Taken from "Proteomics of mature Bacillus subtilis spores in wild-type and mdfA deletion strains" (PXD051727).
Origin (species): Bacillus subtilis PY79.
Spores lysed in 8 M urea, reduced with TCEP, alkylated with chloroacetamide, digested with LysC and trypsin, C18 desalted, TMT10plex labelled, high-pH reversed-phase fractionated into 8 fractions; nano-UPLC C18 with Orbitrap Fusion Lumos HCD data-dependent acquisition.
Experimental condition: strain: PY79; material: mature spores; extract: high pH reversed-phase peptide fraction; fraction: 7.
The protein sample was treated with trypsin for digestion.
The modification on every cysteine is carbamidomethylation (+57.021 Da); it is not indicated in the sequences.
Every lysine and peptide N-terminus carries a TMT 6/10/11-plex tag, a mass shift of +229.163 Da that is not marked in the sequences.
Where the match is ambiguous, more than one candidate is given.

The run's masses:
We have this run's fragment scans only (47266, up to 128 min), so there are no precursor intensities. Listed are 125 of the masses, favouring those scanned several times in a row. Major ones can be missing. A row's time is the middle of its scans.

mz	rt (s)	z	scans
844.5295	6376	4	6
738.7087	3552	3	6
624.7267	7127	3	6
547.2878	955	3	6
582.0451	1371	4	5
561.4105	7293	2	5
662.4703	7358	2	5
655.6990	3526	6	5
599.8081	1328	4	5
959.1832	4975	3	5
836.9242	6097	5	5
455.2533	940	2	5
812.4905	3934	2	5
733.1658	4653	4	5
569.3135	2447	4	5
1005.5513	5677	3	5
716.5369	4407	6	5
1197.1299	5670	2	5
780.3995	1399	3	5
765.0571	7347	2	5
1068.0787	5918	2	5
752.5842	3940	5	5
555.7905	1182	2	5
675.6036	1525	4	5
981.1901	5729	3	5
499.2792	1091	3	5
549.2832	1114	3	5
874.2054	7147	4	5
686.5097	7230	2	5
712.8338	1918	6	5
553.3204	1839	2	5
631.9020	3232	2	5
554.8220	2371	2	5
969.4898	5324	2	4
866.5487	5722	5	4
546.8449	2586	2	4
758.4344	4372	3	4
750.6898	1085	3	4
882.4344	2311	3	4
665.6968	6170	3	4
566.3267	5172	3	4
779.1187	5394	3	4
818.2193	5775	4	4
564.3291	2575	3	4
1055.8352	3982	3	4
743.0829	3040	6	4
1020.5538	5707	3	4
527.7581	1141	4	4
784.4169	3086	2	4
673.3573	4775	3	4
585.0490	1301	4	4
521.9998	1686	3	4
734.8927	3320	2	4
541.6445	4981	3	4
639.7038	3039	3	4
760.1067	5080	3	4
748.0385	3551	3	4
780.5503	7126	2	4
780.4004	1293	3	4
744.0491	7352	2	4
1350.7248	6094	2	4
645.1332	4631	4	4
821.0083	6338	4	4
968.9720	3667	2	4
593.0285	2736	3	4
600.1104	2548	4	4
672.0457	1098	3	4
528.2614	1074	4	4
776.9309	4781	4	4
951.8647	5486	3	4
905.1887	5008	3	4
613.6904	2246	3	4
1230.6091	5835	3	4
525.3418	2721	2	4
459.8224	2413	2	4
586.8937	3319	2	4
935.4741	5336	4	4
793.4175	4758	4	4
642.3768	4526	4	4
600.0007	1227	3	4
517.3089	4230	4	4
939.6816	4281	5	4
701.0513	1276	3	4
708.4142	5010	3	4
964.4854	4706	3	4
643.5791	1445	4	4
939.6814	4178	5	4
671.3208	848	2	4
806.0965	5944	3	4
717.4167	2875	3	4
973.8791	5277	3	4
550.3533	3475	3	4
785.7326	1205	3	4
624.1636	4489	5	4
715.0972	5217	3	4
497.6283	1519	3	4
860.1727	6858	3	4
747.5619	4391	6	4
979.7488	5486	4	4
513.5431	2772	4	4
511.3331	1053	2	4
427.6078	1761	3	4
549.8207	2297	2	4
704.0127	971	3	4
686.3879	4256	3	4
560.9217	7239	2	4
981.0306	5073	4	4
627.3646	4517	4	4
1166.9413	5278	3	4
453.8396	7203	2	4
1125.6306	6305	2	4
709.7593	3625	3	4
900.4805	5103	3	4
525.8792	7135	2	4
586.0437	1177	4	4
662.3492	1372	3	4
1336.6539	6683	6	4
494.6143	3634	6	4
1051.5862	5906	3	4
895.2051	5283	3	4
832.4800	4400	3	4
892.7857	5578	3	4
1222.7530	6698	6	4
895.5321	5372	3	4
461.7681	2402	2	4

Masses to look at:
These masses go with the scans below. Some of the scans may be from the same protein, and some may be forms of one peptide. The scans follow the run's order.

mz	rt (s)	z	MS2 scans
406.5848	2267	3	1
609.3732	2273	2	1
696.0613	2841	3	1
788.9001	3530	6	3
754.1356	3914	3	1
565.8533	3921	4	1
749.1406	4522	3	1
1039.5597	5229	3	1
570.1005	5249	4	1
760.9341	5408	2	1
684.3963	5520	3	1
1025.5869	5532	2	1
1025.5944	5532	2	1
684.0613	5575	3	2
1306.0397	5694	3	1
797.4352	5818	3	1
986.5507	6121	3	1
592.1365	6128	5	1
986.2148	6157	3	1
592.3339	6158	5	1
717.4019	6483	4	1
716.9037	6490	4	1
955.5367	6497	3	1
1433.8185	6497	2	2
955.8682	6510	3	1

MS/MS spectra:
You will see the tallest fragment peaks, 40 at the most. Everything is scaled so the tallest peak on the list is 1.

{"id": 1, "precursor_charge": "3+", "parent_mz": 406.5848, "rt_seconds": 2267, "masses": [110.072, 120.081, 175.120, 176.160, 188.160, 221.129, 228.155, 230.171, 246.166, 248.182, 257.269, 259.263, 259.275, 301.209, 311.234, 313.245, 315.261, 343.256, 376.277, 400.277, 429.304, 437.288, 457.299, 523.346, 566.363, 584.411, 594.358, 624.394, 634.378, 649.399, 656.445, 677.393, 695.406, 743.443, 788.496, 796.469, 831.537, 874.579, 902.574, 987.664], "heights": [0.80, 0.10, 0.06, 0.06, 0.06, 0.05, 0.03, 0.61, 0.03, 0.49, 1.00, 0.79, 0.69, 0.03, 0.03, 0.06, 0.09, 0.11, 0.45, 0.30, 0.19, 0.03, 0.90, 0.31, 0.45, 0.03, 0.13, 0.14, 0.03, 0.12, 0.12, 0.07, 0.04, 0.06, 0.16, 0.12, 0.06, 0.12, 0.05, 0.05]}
Peptide candidates:
  LGGHTFK [99%]
From: GMP reductase (guaC, O05269)
Assignments: b3 at 457.299, imm H at 110.072, whole tag at 230.171, a4 at 566.363, y1 at 376.277, y2 at 523.346, b2 at 400.277, a3 at 429.304, y3 at 624.394, b4 at 594.358, b1 at 343.256, imm F at 120.081, a1 at 315.261, b5-H2O at 677.393, y4-H2O at 743.443, b5 at 695.406

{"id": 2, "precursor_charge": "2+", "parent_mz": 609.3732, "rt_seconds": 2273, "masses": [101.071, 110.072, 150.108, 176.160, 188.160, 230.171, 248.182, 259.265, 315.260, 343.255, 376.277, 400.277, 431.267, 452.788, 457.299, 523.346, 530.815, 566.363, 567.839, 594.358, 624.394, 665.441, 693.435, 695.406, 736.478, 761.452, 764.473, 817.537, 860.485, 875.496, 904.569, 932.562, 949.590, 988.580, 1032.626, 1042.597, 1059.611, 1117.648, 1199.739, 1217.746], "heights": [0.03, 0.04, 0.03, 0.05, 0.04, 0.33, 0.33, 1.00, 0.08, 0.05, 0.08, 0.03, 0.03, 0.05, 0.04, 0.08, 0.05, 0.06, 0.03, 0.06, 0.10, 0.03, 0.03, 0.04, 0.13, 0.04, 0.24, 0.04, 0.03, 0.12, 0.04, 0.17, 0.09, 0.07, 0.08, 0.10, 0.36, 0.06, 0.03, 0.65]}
The same neutral mass as scan 1, in a different charge state and at about the same time. The peaks in common include that scan's b1, b2, b3, b4, b5, y1, y2 and y3.
Peptide candidates:
  LGGHTFK [99%]
From: GMP reductase (guaC, O05269)
Assignments: precursor at 1217.746, whole tag at 230.171, y6 at 875.496, y3 at 624.394, y2 at 523.346, a1 at 315.260, y1 at 376.277, a4 at 566.363, b4 at 594.358, b1 at 343.255, imm H at 110.072, y4 at 761.452, b3 at 457.299, b5 at 695.406, b2 at 400.277

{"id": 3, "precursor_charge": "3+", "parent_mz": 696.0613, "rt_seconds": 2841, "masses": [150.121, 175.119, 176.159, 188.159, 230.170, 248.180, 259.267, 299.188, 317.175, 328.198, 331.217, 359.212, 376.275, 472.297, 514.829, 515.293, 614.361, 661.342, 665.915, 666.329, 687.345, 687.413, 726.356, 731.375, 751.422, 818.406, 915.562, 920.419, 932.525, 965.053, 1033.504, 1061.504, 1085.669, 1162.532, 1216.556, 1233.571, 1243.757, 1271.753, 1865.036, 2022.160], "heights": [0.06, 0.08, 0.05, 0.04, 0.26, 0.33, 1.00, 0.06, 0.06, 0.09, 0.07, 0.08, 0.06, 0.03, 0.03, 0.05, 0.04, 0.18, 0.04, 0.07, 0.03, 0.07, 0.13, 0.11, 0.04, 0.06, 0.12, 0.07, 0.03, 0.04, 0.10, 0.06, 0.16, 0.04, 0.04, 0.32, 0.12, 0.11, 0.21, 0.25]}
Peptide candidates:
  KQAELGWHVM(ox)VTGR [90%]
From: Probable 2,4-dienoyl-CoA reductase [(2E)-enoyl-CoA-producing] (fadH, O34717)
Assignments: whole tag at 230.170, b6 at 1085.669, b4 at 915.562, a7 at 1243.757, b7 at 1271.753, y1 at 175.119, y5-CH4SO at 515.293, y6-CH4SO at 614.361, y7-CH4SO at 751.422, b5 2+ at 514.829

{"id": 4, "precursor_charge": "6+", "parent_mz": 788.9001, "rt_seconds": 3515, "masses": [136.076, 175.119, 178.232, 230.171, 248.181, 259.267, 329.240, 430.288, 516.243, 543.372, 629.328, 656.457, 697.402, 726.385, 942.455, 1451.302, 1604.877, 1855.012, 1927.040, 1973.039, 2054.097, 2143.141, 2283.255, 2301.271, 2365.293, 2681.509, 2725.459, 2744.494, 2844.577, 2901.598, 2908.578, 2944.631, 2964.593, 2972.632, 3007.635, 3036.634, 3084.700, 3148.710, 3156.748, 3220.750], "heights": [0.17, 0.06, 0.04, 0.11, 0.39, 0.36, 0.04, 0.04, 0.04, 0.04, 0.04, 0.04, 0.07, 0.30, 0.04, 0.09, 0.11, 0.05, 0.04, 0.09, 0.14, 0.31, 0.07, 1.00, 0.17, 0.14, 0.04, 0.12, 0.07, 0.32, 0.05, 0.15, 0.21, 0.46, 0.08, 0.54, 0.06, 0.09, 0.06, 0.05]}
Peptide candidates: no confident match

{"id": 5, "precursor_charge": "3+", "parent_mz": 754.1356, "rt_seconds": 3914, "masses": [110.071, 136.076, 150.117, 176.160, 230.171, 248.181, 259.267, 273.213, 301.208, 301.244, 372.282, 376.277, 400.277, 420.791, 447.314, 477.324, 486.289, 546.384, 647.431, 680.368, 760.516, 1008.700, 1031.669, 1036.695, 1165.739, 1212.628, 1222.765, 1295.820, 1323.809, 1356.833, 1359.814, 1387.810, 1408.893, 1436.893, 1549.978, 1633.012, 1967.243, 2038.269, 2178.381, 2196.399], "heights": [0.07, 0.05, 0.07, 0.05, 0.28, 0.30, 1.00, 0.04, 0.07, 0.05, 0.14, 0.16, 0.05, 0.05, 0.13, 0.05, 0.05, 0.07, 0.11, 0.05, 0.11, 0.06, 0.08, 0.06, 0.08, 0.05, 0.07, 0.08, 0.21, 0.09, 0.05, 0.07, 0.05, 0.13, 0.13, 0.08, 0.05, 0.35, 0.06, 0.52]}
Peptide candidates:
  AVM(ox)KPVEGTILTVAK [99%]
From: Protein YloV (yloV, O34751)
Assignments: whole tag at 230.171, b9-CH4SO at 1323.809, y1 at 376.277, a2 at 372.282, y2 at 447.314, b10-CH4SO at 1436.893, b11-CH4SO at 1549.978, y5 at 760.516, y4 at 647.431, y11 at 1356.833, b7-CH4SO at 1165.739, y8 at 1031.669, y3 at 546.384, b8-CH4SO at 1222.765, b1 at 301.208, b9 at 1387.810, b6-CH4SO at 1036.695, a9 at 1359.814, b2 at 400.277, a1 at 273.213

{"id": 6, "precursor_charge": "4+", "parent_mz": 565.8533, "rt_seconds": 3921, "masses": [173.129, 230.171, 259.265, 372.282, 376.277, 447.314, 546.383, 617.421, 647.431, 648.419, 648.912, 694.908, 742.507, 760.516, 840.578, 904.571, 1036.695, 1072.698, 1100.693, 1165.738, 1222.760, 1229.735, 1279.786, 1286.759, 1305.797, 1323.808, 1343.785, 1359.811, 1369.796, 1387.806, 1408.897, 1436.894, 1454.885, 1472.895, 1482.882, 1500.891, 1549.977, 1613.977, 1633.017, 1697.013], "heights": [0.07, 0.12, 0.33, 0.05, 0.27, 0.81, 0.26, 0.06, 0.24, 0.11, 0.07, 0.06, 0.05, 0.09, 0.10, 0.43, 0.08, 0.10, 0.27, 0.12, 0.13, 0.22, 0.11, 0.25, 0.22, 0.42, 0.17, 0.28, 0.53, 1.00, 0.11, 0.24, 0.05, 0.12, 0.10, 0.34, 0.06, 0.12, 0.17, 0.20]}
The same neutral mass as scan 5, in a different charge state and at about the same time. Shared peaks include scan 5's b9, y1, y2, y3, y4 and y5.
Peptide candidates:
  AVM(ox)KPVEGTILTVAK [99%]
From: Protein YloV (yloV, O34751)
Assignments: b9 at 1387.806, y2 at 447.314, b9-H2O at 1369.796, b4 at 904.571, b9-CH4SO at 1323.808, b10 at 1500.891, a9 at 1359.811, y1 at 376.277, b6 at 1100.693, y3 at 546.383, b8 at 1286.759, b10-CH4SO at 1436.894, y4 at 647.431, b7 at 1229.735, b12-H2O at 1697.013, b8-CH4SO at 1222.760, whole tag at 230.171, b11 at 1613.977, a10 at 1472.895, b7-CH4SO at 1165.738, a6 at 1072.698, b4-CH4SO at 840.578, b10-H2O at 1482.882, y5 at 760.516, b6-CH4SO at 1036.695, b11-CH4SO at 1549.977, y5-H2O at 742.507, a2 at 372.282

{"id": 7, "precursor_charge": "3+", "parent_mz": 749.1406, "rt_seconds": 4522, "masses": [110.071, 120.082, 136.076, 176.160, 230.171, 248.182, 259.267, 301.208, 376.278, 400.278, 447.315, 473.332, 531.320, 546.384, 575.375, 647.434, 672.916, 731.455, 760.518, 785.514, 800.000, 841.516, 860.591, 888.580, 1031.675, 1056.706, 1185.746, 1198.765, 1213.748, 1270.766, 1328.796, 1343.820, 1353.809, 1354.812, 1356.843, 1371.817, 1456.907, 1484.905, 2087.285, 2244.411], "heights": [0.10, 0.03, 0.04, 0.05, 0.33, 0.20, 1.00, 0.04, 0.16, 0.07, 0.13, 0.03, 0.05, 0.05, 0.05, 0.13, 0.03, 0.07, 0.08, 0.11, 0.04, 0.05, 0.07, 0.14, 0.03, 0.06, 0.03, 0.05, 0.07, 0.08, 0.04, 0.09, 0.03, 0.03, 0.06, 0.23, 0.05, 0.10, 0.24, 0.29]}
Peptide candidates:
  AVMKPVEGTILTVAK with an M+1 precursor [99%]
From: Protein YloV (yloV, O34751)
Assignments: whole tag at 230.171, precursor at 2244.411, b9 at 1371.817, y1 at 376.278, b4 at 888.580, y2 at 447.315, y4 at 647.434, b10 at 1484.905, a9 at 1343.820, b8 at 1270.766, y5 at 760.518, b2 at 400.278, b7 at 1213.748, y11 at 1356.843, b3 at 531.320, a10 at 1456.907, y3 at 546.384, b12-NH3 2+ at 841.516, b1 at 301.208, a7 at 1185.746, y8 at 1031.675, b9-H2O isotope at 1354.812, b9-H2O at 1353.809

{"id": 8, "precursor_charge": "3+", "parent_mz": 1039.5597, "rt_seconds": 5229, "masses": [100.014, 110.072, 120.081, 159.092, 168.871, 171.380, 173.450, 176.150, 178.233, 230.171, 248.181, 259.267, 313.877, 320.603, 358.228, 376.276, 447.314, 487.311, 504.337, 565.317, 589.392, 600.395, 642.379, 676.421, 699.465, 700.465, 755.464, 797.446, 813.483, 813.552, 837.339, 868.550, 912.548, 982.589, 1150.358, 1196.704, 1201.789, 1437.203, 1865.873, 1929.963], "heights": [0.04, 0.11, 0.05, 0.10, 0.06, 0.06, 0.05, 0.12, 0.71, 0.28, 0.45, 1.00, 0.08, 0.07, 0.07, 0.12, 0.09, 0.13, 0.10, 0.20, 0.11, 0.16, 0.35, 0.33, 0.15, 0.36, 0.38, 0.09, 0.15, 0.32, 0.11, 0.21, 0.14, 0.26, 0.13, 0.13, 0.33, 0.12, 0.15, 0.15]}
Peptide candidates:
  QQGVILNM(ox)AATYAWGAGAGVVHSAAAK [90%]
From: Probable 2,4-dienoyl-CoA reductase [(2E)-enoyl-CoA-producing] (fadH, O34717)
Assignments: b5 at 755.464, b4 at 642.379, y5 at 676.421, whole tag at 230.171, b7 at 982.589, b6 at 868.550, y6 at 813.483, y7 at 912.548, y11 at 1196.704, y1 at 376.276, y4 at 589.392, imm H at 110.072, imm W at 159.092, y2 at 447.314, b1 at 358.228

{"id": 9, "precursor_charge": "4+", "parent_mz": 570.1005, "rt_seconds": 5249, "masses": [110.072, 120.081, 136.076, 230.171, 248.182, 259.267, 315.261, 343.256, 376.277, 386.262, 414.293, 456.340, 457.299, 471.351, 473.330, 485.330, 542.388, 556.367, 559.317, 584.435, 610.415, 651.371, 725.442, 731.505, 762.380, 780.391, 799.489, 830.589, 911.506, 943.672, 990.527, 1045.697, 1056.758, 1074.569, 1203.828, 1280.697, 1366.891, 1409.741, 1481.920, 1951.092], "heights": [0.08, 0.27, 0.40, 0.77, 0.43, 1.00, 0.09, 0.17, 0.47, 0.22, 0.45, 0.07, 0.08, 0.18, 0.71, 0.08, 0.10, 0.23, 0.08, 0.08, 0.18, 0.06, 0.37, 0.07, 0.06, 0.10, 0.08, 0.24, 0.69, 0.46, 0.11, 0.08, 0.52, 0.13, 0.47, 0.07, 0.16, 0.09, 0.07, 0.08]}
Peptide candidates:
  IAPVDADYFLIKPK [99%]
From: Uncharacterized isochorismatase family protein YaaI (yaaI, P37532)
Assignments: whole tag at 230.171, y2 at 473.330, b7 at 911.506, y5 at 1056.758, y1 at 376.277, y6 at 1203.828, y4 at 943.672, b2 at 414.293, imm Y at 136.076, b5 at 725.442, imm F at 120.081, y3 at 830.589, int. IK at 471.351, b4 at 610.415, b1 at 343.256, y7 at 1366.891, b8 at 1074.569, a1 at 315.261, int. LIK at 584.435, y8 at 1481.920, int. FLIK at 731.505

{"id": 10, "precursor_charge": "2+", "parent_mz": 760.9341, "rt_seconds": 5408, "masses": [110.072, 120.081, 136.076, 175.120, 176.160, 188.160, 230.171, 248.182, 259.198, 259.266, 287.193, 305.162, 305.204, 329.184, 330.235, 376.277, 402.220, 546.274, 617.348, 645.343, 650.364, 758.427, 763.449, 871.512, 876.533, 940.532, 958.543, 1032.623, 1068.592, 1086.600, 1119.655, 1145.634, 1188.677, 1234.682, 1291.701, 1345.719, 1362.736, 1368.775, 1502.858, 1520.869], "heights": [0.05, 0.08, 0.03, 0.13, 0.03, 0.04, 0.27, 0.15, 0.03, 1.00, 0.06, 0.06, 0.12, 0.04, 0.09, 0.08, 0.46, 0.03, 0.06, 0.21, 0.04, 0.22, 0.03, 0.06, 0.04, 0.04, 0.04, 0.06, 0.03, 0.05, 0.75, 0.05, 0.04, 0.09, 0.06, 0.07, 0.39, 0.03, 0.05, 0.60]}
Peptide candidates:
  GN(deam)SGVILSQLFR [99%]
From: Protein YloV (yloV, O34751)
Assignments: y10 at 1119.655, precursor at 1520.869, b2 at 402.220, whole tag at 230.171, b6 at 758.427, b5 at 645.343, y1 at 175.120, y11 at 1234.682, imm F at 120.081, a5 at 617.348, b7 at 871.512, y2-NH3 at 305.162, y9 at 1032.623, b1 at 287.193, b9 at 1086.600, b8 at 958.543, y7 at 876.533, int. LSQ at 329.184, b8-H2O at 940.532, y5 at 650.364, b4 at 546.274, b9-H2O at 1068.592, y6 at 763.449, a1 at 259.198

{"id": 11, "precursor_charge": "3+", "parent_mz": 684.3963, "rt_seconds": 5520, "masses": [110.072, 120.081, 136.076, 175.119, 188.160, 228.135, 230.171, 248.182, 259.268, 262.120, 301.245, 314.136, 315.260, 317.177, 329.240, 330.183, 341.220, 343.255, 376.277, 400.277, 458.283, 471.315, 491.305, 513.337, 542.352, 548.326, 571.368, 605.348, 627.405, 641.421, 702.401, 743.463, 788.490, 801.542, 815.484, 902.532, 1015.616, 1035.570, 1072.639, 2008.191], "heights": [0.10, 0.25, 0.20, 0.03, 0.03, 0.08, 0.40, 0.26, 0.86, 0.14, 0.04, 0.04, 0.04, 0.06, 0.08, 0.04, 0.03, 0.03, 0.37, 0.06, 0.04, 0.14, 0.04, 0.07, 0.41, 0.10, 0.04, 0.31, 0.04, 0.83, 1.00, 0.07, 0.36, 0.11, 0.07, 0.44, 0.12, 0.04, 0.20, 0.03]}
Peptide candidates:
  VAAAVFNLGYLPGGDK with an M+1 precursor [99%]
From: tRNA (mnm(5)s(2)U34)-methyltransferase (mnmM, O34614)
Assignments: y5 at 702.401, b5 at 641.421, b7 at 902.532, b4 at 542.352, whole tag at 230.171, y1 at 376.277, b6 at 788.490, y4 at 605.348, imm F at 120.081, b9 at 1072.639, imm Y at 136.076, int. FN at 262.120, b3 at 471.315, b8 at 1015.616, y3 at 548.326, int. NL at 228.135, b1 at 329.240, y6 at 815.484, b2 at 400.277, a1 at 301.245, y2 at 491.305, y8 at 1035.570

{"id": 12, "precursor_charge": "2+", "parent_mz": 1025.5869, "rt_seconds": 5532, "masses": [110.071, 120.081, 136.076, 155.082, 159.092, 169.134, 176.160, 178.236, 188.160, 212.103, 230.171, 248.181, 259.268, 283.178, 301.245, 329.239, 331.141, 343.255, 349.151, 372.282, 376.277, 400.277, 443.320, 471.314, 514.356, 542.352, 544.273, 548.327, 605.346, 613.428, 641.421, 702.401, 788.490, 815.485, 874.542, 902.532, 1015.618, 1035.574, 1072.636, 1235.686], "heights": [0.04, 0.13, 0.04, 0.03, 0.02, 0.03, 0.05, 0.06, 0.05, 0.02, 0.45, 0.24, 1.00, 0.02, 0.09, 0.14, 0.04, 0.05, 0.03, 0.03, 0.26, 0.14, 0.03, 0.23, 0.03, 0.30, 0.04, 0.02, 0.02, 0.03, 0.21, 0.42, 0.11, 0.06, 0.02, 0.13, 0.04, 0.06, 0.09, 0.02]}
Peptide candidates:
  VAAAVFNLGYLPGGDK [99%]
From: tRNA (mnm(5)s(2)U34)-methyltransferase (mnmM, O34614)
Assignments: whole tag at 230.171, y5 at 702.401, b4 at 542.352, y1 at 376.277, b3 at 471.314, b5 at 641.421, b2 at 400.277, b1 at 329.239, b7 at 902.532, imm F at 120.081, b6 at 788.490, b9 at 1072.636, a1 at 301.245, y6 at 815.485, y8 at 1035.574, imm Y at 136.076, b8 at 1015.618, a4 at 514.356, a2 at 372.282, int. PG at 155.082, a5 at 613.428, a3 at 443.320, y3 at 548.327, int. PGG at 212.103, y4 at 605.346, a7 at 874.542

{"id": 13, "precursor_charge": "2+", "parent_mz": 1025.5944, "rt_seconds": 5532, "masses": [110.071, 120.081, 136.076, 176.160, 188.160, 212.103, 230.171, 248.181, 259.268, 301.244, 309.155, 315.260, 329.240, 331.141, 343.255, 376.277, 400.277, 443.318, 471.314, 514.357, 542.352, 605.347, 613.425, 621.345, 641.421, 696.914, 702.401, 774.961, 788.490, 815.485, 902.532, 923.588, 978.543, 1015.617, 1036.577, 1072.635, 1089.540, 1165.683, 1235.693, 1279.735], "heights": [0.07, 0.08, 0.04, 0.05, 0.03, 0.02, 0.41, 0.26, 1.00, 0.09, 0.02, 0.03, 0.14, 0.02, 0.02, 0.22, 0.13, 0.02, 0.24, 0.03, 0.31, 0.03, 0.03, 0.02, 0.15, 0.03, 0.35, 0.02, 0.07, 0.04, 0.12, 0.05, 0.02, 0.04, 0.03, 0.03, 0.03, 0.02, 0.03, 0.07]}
The same precursor as scan 12 and at about the same time. Shared peaks include that scan's b6, b7, b8, b9, y1, y4, y5 and y6.
Peptide candidates:
  VAAAVFNLGYLPGGDK [99%]
From: tRNA (mnm(5)s(2)U34)-methyltransferase (mnmM, O34614)
Assignments: whole tag at 230.171, y5 at 702.401, b4 at 542.352, b3 at 471.314, y1 at 376.277, b5 at 641.421, b1 at 329.240, b2 at 400.277, b7 at 902.532, a1 at 301.244, imm F at 120.081, b6 at 788.490, imm Y at 136.076, b8 at 1015.617, y6 at 815.485, b10 at 1235.693, a5 at 613.425, b9 at 1072.635, y4 at 605.347, a4 at 514.357, y7 at 978.543, int. PGG at 212.103, a3 at 443.318

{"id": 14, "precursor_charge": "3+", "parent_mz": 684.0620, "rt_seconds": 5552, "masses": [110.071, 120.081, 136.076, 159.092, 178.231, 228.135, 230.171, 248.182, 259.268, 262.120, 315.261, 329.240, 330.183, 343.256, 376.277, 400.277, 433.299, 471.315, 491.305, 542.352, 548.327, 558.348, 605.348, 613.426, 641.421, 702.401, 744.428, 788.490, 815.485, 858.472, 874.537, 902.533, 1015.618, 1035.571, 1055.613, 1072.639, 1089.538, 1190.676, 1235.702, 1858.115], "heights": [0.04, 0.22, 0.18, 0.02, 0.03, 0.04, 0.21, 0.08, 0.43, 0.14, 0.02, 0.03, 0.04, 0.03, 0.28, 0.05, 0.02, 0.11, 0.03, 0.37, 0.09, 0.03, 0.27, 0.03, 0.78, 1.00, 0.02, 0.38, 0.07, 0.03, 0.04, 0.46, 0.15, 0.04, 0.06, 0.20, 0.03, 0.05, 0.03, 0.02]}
Same neutral mass as scan 12, at another charge and at about the same time. Shared peaks include scan 12's b8, b9, y1, y3, y4, y5, y6 and y8.
Peptide candidates:
  VAAAVFNLGYLPGGDK [99%]
From: tRNA (mnm(5)s(2)U34)-methyltransferase (mnmM, O34614)
Assignments: y5 at 702.401, b5 at 641.421, b7 at 902.533, b6 at 788.490, b4 at 542.352, y1 at 376.277, y4 at 605.348, imm F at 120.081, whole tag at 230.171, b9 at 1072.639, imm Y at 136.076, b8 at 1015.618, int. FN at 262.120, b3 at 471.315, y3 at 548.327, y6 at 815.485, b9-NH3 at 1055.613, b2 at 400.277, y8 at 1035.571, int. NL at 228.135, a7 at 874.537, b10 at 1235.702, b1 at 329.240, y2 at 491.305, a5 at 613.426

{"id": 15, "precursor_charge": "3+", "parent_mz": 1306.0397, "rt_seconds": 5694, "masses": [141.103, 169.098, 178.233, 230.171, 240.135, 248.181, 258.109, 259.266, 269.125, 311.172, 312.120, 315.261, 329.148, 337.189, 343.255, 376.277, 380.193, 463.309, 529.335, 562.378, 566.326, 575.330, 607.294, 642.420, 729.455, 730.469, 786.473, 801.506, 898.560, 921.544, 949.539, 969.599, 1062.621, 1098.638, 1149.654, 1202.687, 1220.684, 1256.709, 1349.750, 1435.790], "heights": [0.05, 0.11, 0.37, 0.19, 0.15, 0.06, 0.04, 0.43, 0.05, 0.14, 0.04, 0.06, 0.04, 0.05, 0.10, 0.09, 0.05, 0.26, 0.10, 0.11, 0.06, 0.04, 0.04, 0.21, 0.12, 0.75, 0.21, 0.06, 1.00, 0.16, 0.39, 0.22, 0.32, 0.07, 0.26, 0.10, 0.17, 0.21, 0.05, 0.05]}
Peptide candidates: no confident match

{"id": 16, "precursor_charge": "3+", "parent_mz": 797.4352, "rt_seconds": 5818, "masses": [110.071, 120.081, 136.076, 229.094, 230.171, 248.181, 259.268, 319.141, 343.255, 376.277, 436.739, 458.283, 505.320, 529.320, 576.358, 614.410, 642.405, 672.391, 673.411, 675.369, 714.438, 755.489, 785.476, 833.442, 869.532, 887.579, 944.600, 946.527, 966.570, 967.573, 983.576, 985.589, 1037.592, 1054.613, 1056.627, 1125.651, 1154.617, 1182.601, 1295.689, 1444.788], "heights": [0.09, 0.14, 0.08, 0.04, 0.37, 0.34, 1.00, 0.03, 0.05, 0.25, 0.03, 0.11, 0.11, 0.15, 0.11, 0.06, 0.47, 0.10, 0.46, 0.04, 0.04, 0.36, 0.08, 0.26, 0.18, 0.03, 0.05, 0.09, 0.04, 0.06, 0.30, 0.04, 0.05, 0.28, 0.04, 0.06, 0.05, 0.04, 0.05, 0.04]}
Peptide candidates:
  LDALINNAAGNFICPAEK with an M+1 precursor [90%]
  LDALINNAAGN(deam)FICPAEK [10%]
Either deamidation, or the instrument picked a heavier isotope.
From: Probable 2,4-dienoyl-CoA reductase [(2E)-enoyl-CoA-producing] (fadH, O34717)
Assignments, assuming the first: b4 at 642.405, y4 at 673.411, whole tag at 230.171, b5 at 755.489, b7 at 983.576, b8 at 1054.613, y5 at 833.442, y1 at 376.277, b6 at 869.532, b3 at 529.320, imm F at 120.081, b2 at 458.283, y3 at 576.358, y2 at 505.320, y6 at 946.527, a4 at 614.410, b9 at 1125.651, b1 at 343.255, b8-NH3 at 1037.592, int. NN at 229.094, int. GNF at 319.141

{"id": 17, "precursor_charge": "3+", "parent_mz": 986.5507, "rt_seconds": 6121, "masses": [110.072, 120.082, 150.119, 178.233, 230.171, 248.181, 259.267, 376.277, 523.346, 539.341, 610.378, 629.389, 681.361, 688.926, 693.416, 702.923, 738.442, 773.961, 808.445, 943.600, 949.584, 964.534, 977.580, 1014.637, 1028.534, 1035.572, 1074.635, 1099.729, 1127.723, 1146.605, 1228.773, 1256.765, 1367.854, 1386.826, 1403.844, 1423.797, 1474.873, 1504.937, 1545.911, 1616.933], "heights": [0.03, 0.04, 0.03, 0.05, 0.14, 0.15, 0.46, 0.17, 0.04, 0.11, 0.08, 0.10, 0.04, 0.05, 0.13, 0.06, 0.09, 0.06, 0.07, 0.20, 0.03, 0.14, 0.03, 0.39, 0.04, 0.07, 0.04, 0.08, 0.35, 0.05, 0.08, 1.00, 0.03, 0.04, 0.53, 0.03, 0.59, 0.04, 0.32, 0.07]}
Peptide candidates:
  KEINALEFAAALQAGVDM(ox)AYK with an M+1 precursor [95%]
From: Protein YloV (yloV, O34751)
Assignments: b7 at 1256.765, b9 at 1474.873, b8 at 1403.844, b5 at 1014.637, b6 at 1127.723, b10 at 1545.911, b4 at 943.600, y1 at 376.277, whole tag at 230.171, y7-CH4SO at 964.534, b8-H2O 2+ at 693.416, y2 at 539.341, a7 at 1228.773, a6 at 1099.729, y3 at 610.378, b11 at 1616.933, y8-CH4SO at 1035.572, y5-CH4SO at 808.445, imm F at 120.082, y7 at 1028.534

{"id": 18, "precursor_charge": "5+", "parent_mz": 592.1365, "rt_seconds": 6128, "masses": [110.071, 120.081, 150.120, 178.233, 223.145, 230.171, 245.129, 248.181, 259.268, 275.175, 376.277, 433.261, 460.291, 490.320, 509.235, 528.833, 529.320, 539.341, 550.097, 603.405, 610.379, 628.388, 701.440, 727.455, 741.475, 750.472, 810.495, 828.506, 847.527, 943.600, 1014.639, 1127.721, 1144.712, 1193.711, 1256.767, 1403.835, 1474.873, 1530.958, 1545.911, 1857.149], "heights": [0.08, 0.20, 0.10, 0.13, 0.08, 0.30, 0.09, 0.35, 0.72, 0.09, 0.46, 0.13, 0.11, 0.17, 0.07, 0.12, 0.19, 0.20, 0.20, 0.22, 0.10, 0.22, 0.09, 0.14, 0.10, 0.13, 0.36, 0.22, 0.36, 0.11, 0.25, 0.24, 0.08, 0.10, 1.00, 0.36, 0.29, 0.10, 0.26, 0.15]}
Peptide candidates:
  KEINALEFAAALQAGVDM(ox)AYK [99%]
From: Protein YloV (yloV, O34751)
Assignments: b7 at 1256.767, y1 at 376.277, b8 at 1403.835, whole tag at 230.171, b9 at 1474.873, b10 at 1545.911, b5 at 1014.639, b6 at 1127.721, y2 at 539.341, imm F at 120.081, b4 at 943.600, y3 at 610.379

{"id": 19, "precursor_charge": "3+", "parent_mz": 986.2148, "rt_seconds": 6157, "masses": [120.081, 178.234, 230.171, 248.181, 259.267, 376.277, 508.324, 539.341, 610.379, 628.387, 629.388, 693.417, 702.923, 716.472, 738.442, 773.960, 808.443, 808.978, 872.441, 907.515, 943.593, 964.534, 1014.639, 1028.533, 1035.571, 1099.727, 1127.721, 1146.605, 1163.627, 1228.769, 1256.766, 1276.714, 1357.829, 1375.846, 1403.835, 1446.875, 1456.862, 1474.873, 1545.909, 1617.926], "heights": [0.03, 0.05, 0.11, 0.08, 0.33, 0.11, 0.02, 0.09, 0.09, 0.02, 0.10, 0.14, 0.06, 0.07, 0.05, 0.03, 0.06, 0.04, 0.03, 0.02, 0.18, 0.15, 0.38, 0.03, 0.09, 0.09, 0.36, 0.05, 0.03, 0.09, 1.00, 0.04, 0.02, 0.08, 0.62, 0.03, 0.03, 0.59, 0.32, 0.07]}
The same neutral mass as scan 18, at another charge and at about the same time. The peaks in common include that scan's b6, b7, b8, b9, b10, y1, y2 and y3.
Peptide candidates:
  KEINALEFAAALQAGVDM(ox)AYK [99%]
From: Protein YloV (yloV, O34751)
Assignments: b7 at 1256.766, b8 at 1403.835, b9 at 1474.873, b5 at 1014.639, b6 at 1127.721, b10 at 1545.909, b4 at 943.593, y7-CH4SO at 964.534, b8-H2O 2+ at 693.417, y1 at 376.277, whole tag at 230.171, y2 at 539.341, y8-CH4SO at 1035.571, a6 at 1099.727, y3 at 610.379, a7 at 1228.769, a8 at 1375.846, b2 at 716.472, y5-CH4SO at 808.443, b11 2+ at 808.978, y10-CH4SO at 1276.714, a9 at 1446.875, b9-H2O at 1456.862, y9-CH4SO at 1163.627, imm F at 120.081, y5 at 872.441, y7 at 1028.533, y6-CH4SO at 907.515

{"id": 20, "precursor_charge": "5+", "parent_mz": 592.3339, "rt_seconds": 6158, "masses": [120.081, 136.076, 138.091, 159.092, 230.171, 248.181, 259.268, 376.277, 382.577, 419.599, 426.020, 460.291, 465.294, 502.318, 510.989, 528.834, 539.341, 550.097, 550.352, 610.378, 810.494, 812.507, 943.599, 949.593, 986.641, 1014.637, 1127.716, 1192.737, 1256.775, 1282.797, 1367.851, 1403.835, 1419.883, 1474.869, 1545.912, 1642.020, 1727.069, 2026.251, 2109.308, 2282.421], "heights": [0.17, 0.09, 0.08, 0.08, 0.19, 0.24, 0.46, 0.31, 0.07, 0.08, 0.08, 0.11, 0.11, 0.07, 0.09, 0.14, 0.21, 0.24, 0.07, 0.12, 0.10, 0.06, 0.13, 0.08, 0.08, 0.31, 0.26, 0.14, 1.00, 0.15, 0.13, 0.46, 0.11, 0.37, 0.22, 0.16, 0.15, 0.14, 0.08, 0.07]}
Peptide candidates:
  KEINALEFAAALQAGVDM(ox)AYK with an M+1 precursor [95%]
From: Protein YloV (yloV, O34751)
Assignments: b7 at 1256.775, b8 at 1403.835, b9 at 1474.869, b5 at 1014.637, y1 at 376.277, b6 at 1127.716, b10 at 1545.912, y2 at 539.341, whole tag at 230.171, imm F at 120.081, b4 at 943.599, y3 at 610.378, imm Y at 136.076, a5 at 986.641

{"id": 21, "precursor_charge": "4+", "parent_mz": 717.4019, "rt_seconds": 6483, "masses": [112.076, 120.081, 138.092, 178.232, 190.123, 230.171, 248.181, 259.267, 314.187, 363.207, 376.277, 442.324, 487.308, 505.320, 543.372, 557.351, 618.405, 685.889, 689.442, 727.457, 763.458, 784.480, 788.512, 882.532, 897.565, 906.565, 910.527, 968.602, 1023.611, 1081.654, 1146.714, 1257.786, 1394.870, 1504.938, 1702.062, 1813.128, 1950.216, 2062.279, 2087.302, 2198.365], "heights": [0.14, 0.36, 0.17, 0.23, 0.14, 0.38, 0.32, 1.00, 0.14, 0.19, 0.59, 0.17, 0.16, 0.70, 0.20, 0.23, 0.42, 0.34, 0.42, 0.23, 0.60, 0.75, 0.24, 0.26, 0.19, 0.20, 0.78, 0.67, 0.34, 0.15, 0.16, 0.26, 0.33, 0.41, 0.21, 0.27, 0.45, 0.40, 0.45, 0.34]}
Peptide candidates:
  VLTYGFINQQN(deam)DPPFIVAIEK with an M+1 precursor [35%]
  VLTYGFIN(deam)QQNDPPFIVAIEK with an M+1 precursor [25%]
  VLTYGFINQQNDPPFIVAIEK with an M+2 precursor [10%]
  VLTYGFINQQ(deam)NDPPFIVAIEK with an M+1 precursor [10%]
  none of these [20%]
Either deamidation, or the instrument picked a heavier isotope.
From: tRNA (mnm(5)s(2)U34)-methyltransferase (mnmM, O34614), if the peptide is right
Assignments, assuming the first: b6 at 910.527, y2 at 505.320, b5 at 763.458, y1 at 376.277, y3 at 618.405, y4 at 689.442, whole tag at 230.171, imm F at 120.081, b7 at 1023.611, a6 at 882.532, y5 at 788.512, b3 at 543.372, b2 at 442.324, y2-H2O at 487.308

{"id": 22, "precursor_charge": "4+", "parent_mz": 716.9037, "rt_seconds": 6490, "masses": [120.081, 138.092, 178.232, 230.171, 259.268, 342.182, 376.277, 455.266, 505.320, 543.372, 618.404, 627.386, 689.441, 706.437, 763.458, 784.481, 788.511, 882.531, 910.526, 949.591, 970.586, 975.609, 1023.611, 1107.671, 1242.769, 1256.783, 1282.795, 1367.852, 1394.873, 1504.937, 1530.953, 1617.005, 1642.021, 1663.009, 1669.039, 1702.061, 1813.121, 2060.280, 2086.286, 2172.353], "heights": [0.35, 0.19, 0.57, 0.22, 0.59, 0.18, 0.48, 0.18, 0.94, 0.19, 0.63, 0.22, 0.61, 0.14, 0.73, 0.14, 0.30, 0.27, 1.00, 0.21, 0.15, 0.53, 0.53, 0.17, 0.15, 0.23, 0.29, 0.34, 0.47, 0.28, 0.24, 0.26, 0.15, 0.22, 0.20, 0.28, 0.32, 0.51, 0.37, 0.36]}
Peptide candidates:
  VLTYGFINQQNDPPFIVAIEK [99%]
From: tRNA (mnm(5)s(2)U34)-methyltransferase (mnmM, O34614)
Assignments: b6 at 910.526, y2 at 505.320, b5 at 763.458, y3 at 618.404, y4 at 689.441, b7 at 1023.611, y1 at 376.277, imm F at 120.081, y5 at 788.511, a6 at 882.531, whole tag at 230.171, b3 at 543.372, int. PPF at 342.182, int. PPFI at 455.266, y9 at 1242.769, b4 at 706.437

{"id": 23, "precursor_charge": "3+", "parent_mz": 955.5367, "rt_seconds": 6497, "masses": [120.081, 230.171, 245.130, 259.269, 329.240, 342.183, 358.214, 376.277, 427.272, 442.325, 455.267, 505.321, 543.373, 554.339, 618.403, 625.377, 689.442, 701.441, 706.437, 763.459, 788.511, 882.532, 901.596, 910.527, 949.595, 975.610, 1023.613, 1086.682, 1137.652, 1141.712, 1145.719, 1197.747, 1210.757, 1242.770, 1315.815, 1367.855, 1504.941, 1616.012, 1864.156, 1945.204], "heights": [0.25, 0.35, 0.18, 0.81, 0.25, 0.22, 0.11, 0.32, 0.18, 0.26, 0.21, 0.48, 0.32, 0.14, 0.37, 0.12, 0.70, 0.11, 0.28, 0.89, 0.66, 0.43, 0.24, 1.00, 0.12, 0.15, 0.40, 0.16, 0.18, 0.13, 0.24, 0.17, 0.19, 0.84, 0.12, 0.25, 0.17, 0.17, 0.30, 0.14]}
The same neutral mass as scan 22, in a different charge state and at about the same time. Recurring here: scan 22's b6, b7, y1, y2, y3, y4, y5 and y9.
Peptide candidates:
  VLTYGFINQQNDPPFIVAIEK [99%]
From: tRNA (mnm(5)s(2)U34)-methyltransferase (mnmM, O34614)
Assignments: b6 at 910.527, b5 at 763.459, y9 at 1242.770, y4 at 689.442, y5 at 788.511, y2 at 505.321, a6 at 882.532, b7 at 1023.613, y3 at 618.403, whole tag at 230.171, y1 at 376.277, b3 at 543.373, b4 at 706.437, b2 at 442.325, b1 at 329.240, imm F at 120.081, y6 at 901.596, y8 at 1145.719, int. PPF at 342.183, int. PPFI at 455.267, b8 at 1137.652, int. PF at 245.130, int. PPFIV at 554.339, int. PPFIVA at 625.377, int. PFI at 358.214

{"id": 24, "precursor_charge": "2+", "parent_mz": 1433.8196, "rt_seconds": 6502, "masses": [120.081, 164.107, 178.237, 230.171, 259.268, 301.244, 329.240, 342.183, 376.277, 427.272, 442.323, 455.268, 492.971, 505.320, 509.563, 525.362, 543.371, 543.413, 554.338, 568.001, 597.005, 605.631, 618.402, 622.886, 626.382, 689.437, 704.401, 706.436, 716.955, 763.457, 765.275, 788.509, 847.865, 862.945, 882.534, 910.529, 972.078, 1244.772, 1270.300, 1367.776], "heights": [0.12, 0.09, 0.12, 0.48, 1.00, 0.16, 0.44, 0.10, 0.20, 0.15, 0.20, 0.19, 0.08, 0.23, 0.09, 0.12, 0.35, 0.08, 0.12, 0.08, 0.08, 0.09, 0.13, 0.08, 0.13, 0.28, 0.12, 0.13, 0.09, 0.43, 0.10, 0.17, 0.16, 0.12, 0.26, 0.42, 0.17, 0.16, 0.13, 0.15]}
Peptide candidates:
  VLTYGFINQQNDPPFIVAIEK with an M+2 precursor [80%]
  none of these [20%]
From: tRNA (mnm(5)s(2)U34)-methyltransferase (mnmM, O34614), if the peptide is right
Assignments: whole tag at 230.171, b1 at 329.240, b5 at 763.457, b6 at 910.529, b3 at 543.371, y4 at 689.437, a6 at 882.534, y2 at 505.320, y1 at 376.277, b2 at 442.323, int. PPFI at 455.268, y5 at 788.509, a1 at 301.244, y3 at 618.402, b4 at 706.436, int. PPFIV at 554.338, imm F at 120.081, b3-H2O at 525.362, int. PPF at 342.183

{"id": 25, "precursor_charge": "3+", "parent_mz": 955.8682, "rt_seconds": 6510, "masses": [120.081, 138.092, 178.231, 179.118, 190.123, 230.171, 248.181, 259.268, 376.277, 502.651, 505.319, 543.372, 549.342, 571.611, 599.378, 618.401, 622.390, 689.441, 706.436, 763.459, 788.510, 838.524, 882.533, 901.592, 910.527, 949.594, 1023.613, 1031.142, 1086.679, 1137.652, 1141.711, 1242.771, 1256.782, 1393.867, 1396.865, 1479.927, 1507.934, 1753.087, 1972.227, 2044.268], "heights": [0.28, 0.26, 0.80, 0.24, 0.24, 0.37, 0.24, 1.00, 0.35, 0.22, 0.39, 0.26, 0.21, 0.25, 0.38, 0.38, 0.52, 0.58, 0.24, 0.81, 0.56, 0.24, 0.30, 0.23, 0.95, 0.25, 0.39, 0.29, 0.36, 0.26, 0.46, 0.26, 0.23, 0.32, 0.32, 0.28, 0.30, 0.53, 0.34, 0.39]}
Peptide candidates:
  VLTYGFINQQNDPPFIVAIEK with an M+1 precursor [70%]
  VLTYGFINQQN(deam)DPPFIVAIEK [15%]
  VLTYGFINQQ(deam)NDPPFIVAIEK [5%]
Either deamidation, or the instrument picked a heavier isotope.
From: tRNA (mnm(5)s(2)U34)-methyltransferase (mnmM, O34614)
Assignments, assuming the first: b6 at 910.527, b5 at 763.459, y4 at 689.441, y5 at 788.510, b7 at 1023.613, y2 at 505.319, y3 at 618.401, whole tag at 230.171, y1 at 376.277, a6 at 882.533, imm F at 120.081, y9 at 1242.771, b3 at 543.372, b8 at 1137.652, b4 at 706.436, y6 at 901.592

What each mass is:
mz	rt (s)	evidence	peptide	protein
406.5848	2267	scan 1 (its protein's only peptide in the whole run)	LGGHTFK	guaC (rests on one peptide)
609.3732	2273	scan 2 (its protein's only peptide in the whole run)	LGGHTFK	guaC (rests on one peptide)
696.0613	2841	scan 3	KQAELGWHVM(ox)VTGR	fadH
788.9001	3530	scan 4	unassigned	-
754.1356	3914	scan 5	AVM(ox)KPVEGTILTVAK	yloV
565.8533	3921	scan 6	AVM(ox)KPVEGTILTVAK	yloV
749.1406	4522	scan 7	AVMKPVEGTILTVAK with an M+1 precursor	yloV
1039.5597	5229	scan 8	QQGVILNM(ox)AATYAWGAGAGVVHSAAAK	fadH
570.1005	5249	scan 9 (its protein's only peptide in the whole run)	IAPVDADYFLIKPK	yaaI (rests on one peptide)
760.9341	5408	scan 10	GN(deam)SGVILSQLFR	yloV
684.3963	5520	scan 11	VAAAVFNLGYLPGGDK with an M+1 precursor	mnmM
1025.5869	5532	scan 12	VAAAVFNLGYLPGGDK	mnmM
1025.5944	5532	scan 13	VAAAVFNLGYLPGGDK	mnmM
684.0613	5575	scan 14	VAAAVFNLGYLPGGDK	mnmM
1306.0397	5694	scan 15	unassigned	-
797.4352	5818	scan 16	LDALINNAAGNFICPAEK with an M+1 precursor	fadH
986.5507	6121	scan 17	KEINALEFAAALQAGVDM(ox)AYK with an M+1 precursor	yloV
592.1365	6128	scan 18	KEINALEFAAALQAGVDM(ox)AYK	yloV
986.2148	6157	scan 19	KEINALEFAAALQAGVDM(ox)AYK	yloV
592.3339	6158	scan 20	KEINALEFAAALQAGVDM(ox)AYK with an M+1 precursor	yloV
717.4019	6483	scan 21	VLTYGFINQQN(deam)DPPFIVAIEK with an M+1 precursor (only a guess)	mnmM, if the peptide is right
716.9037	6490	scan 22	VLTYGFINQQNDPPFIVAIEK	mnmM
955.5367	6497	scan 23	VLTYGFINQQNDPPFIVAIEK	mnmM
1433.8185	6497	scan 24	VLTYGFINQQNDPPFIVAIEK with an M+2 precursor (uncertain)	mnmM, if the peptide is right
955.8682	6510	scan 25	VLTYGFINQQNDPPFIVAIEK with an M+1 precursor (uncertain)	mnmM

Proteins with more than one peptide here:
- Scans 3, 8 and 16: 3 peptides of Probable 2,4-dienoyl-CoA reductase [(2E)-enoyl-CoA-producing] (fadH, O34717). These scans cover residues 22-35, 81-98 and 131-157 of its 254 residues.
- Scans 5, 6, 7, 10, 17, 18, 19 and 20: 3 peptides of Protein YloV (yloV, O34751). These scans cover residues 82-93 and 103-138 of its 553 residues.
- Scans 11, 12, 13, 14, 22, 23 and 25: 2 peptides of tRNA (mnm(5)s(2)U34)-methyltransferase (mnmM, O34614). These scans cover residues 95-110 and 168-188 of its 194 residues. Scans 21 and 24 may belong here too.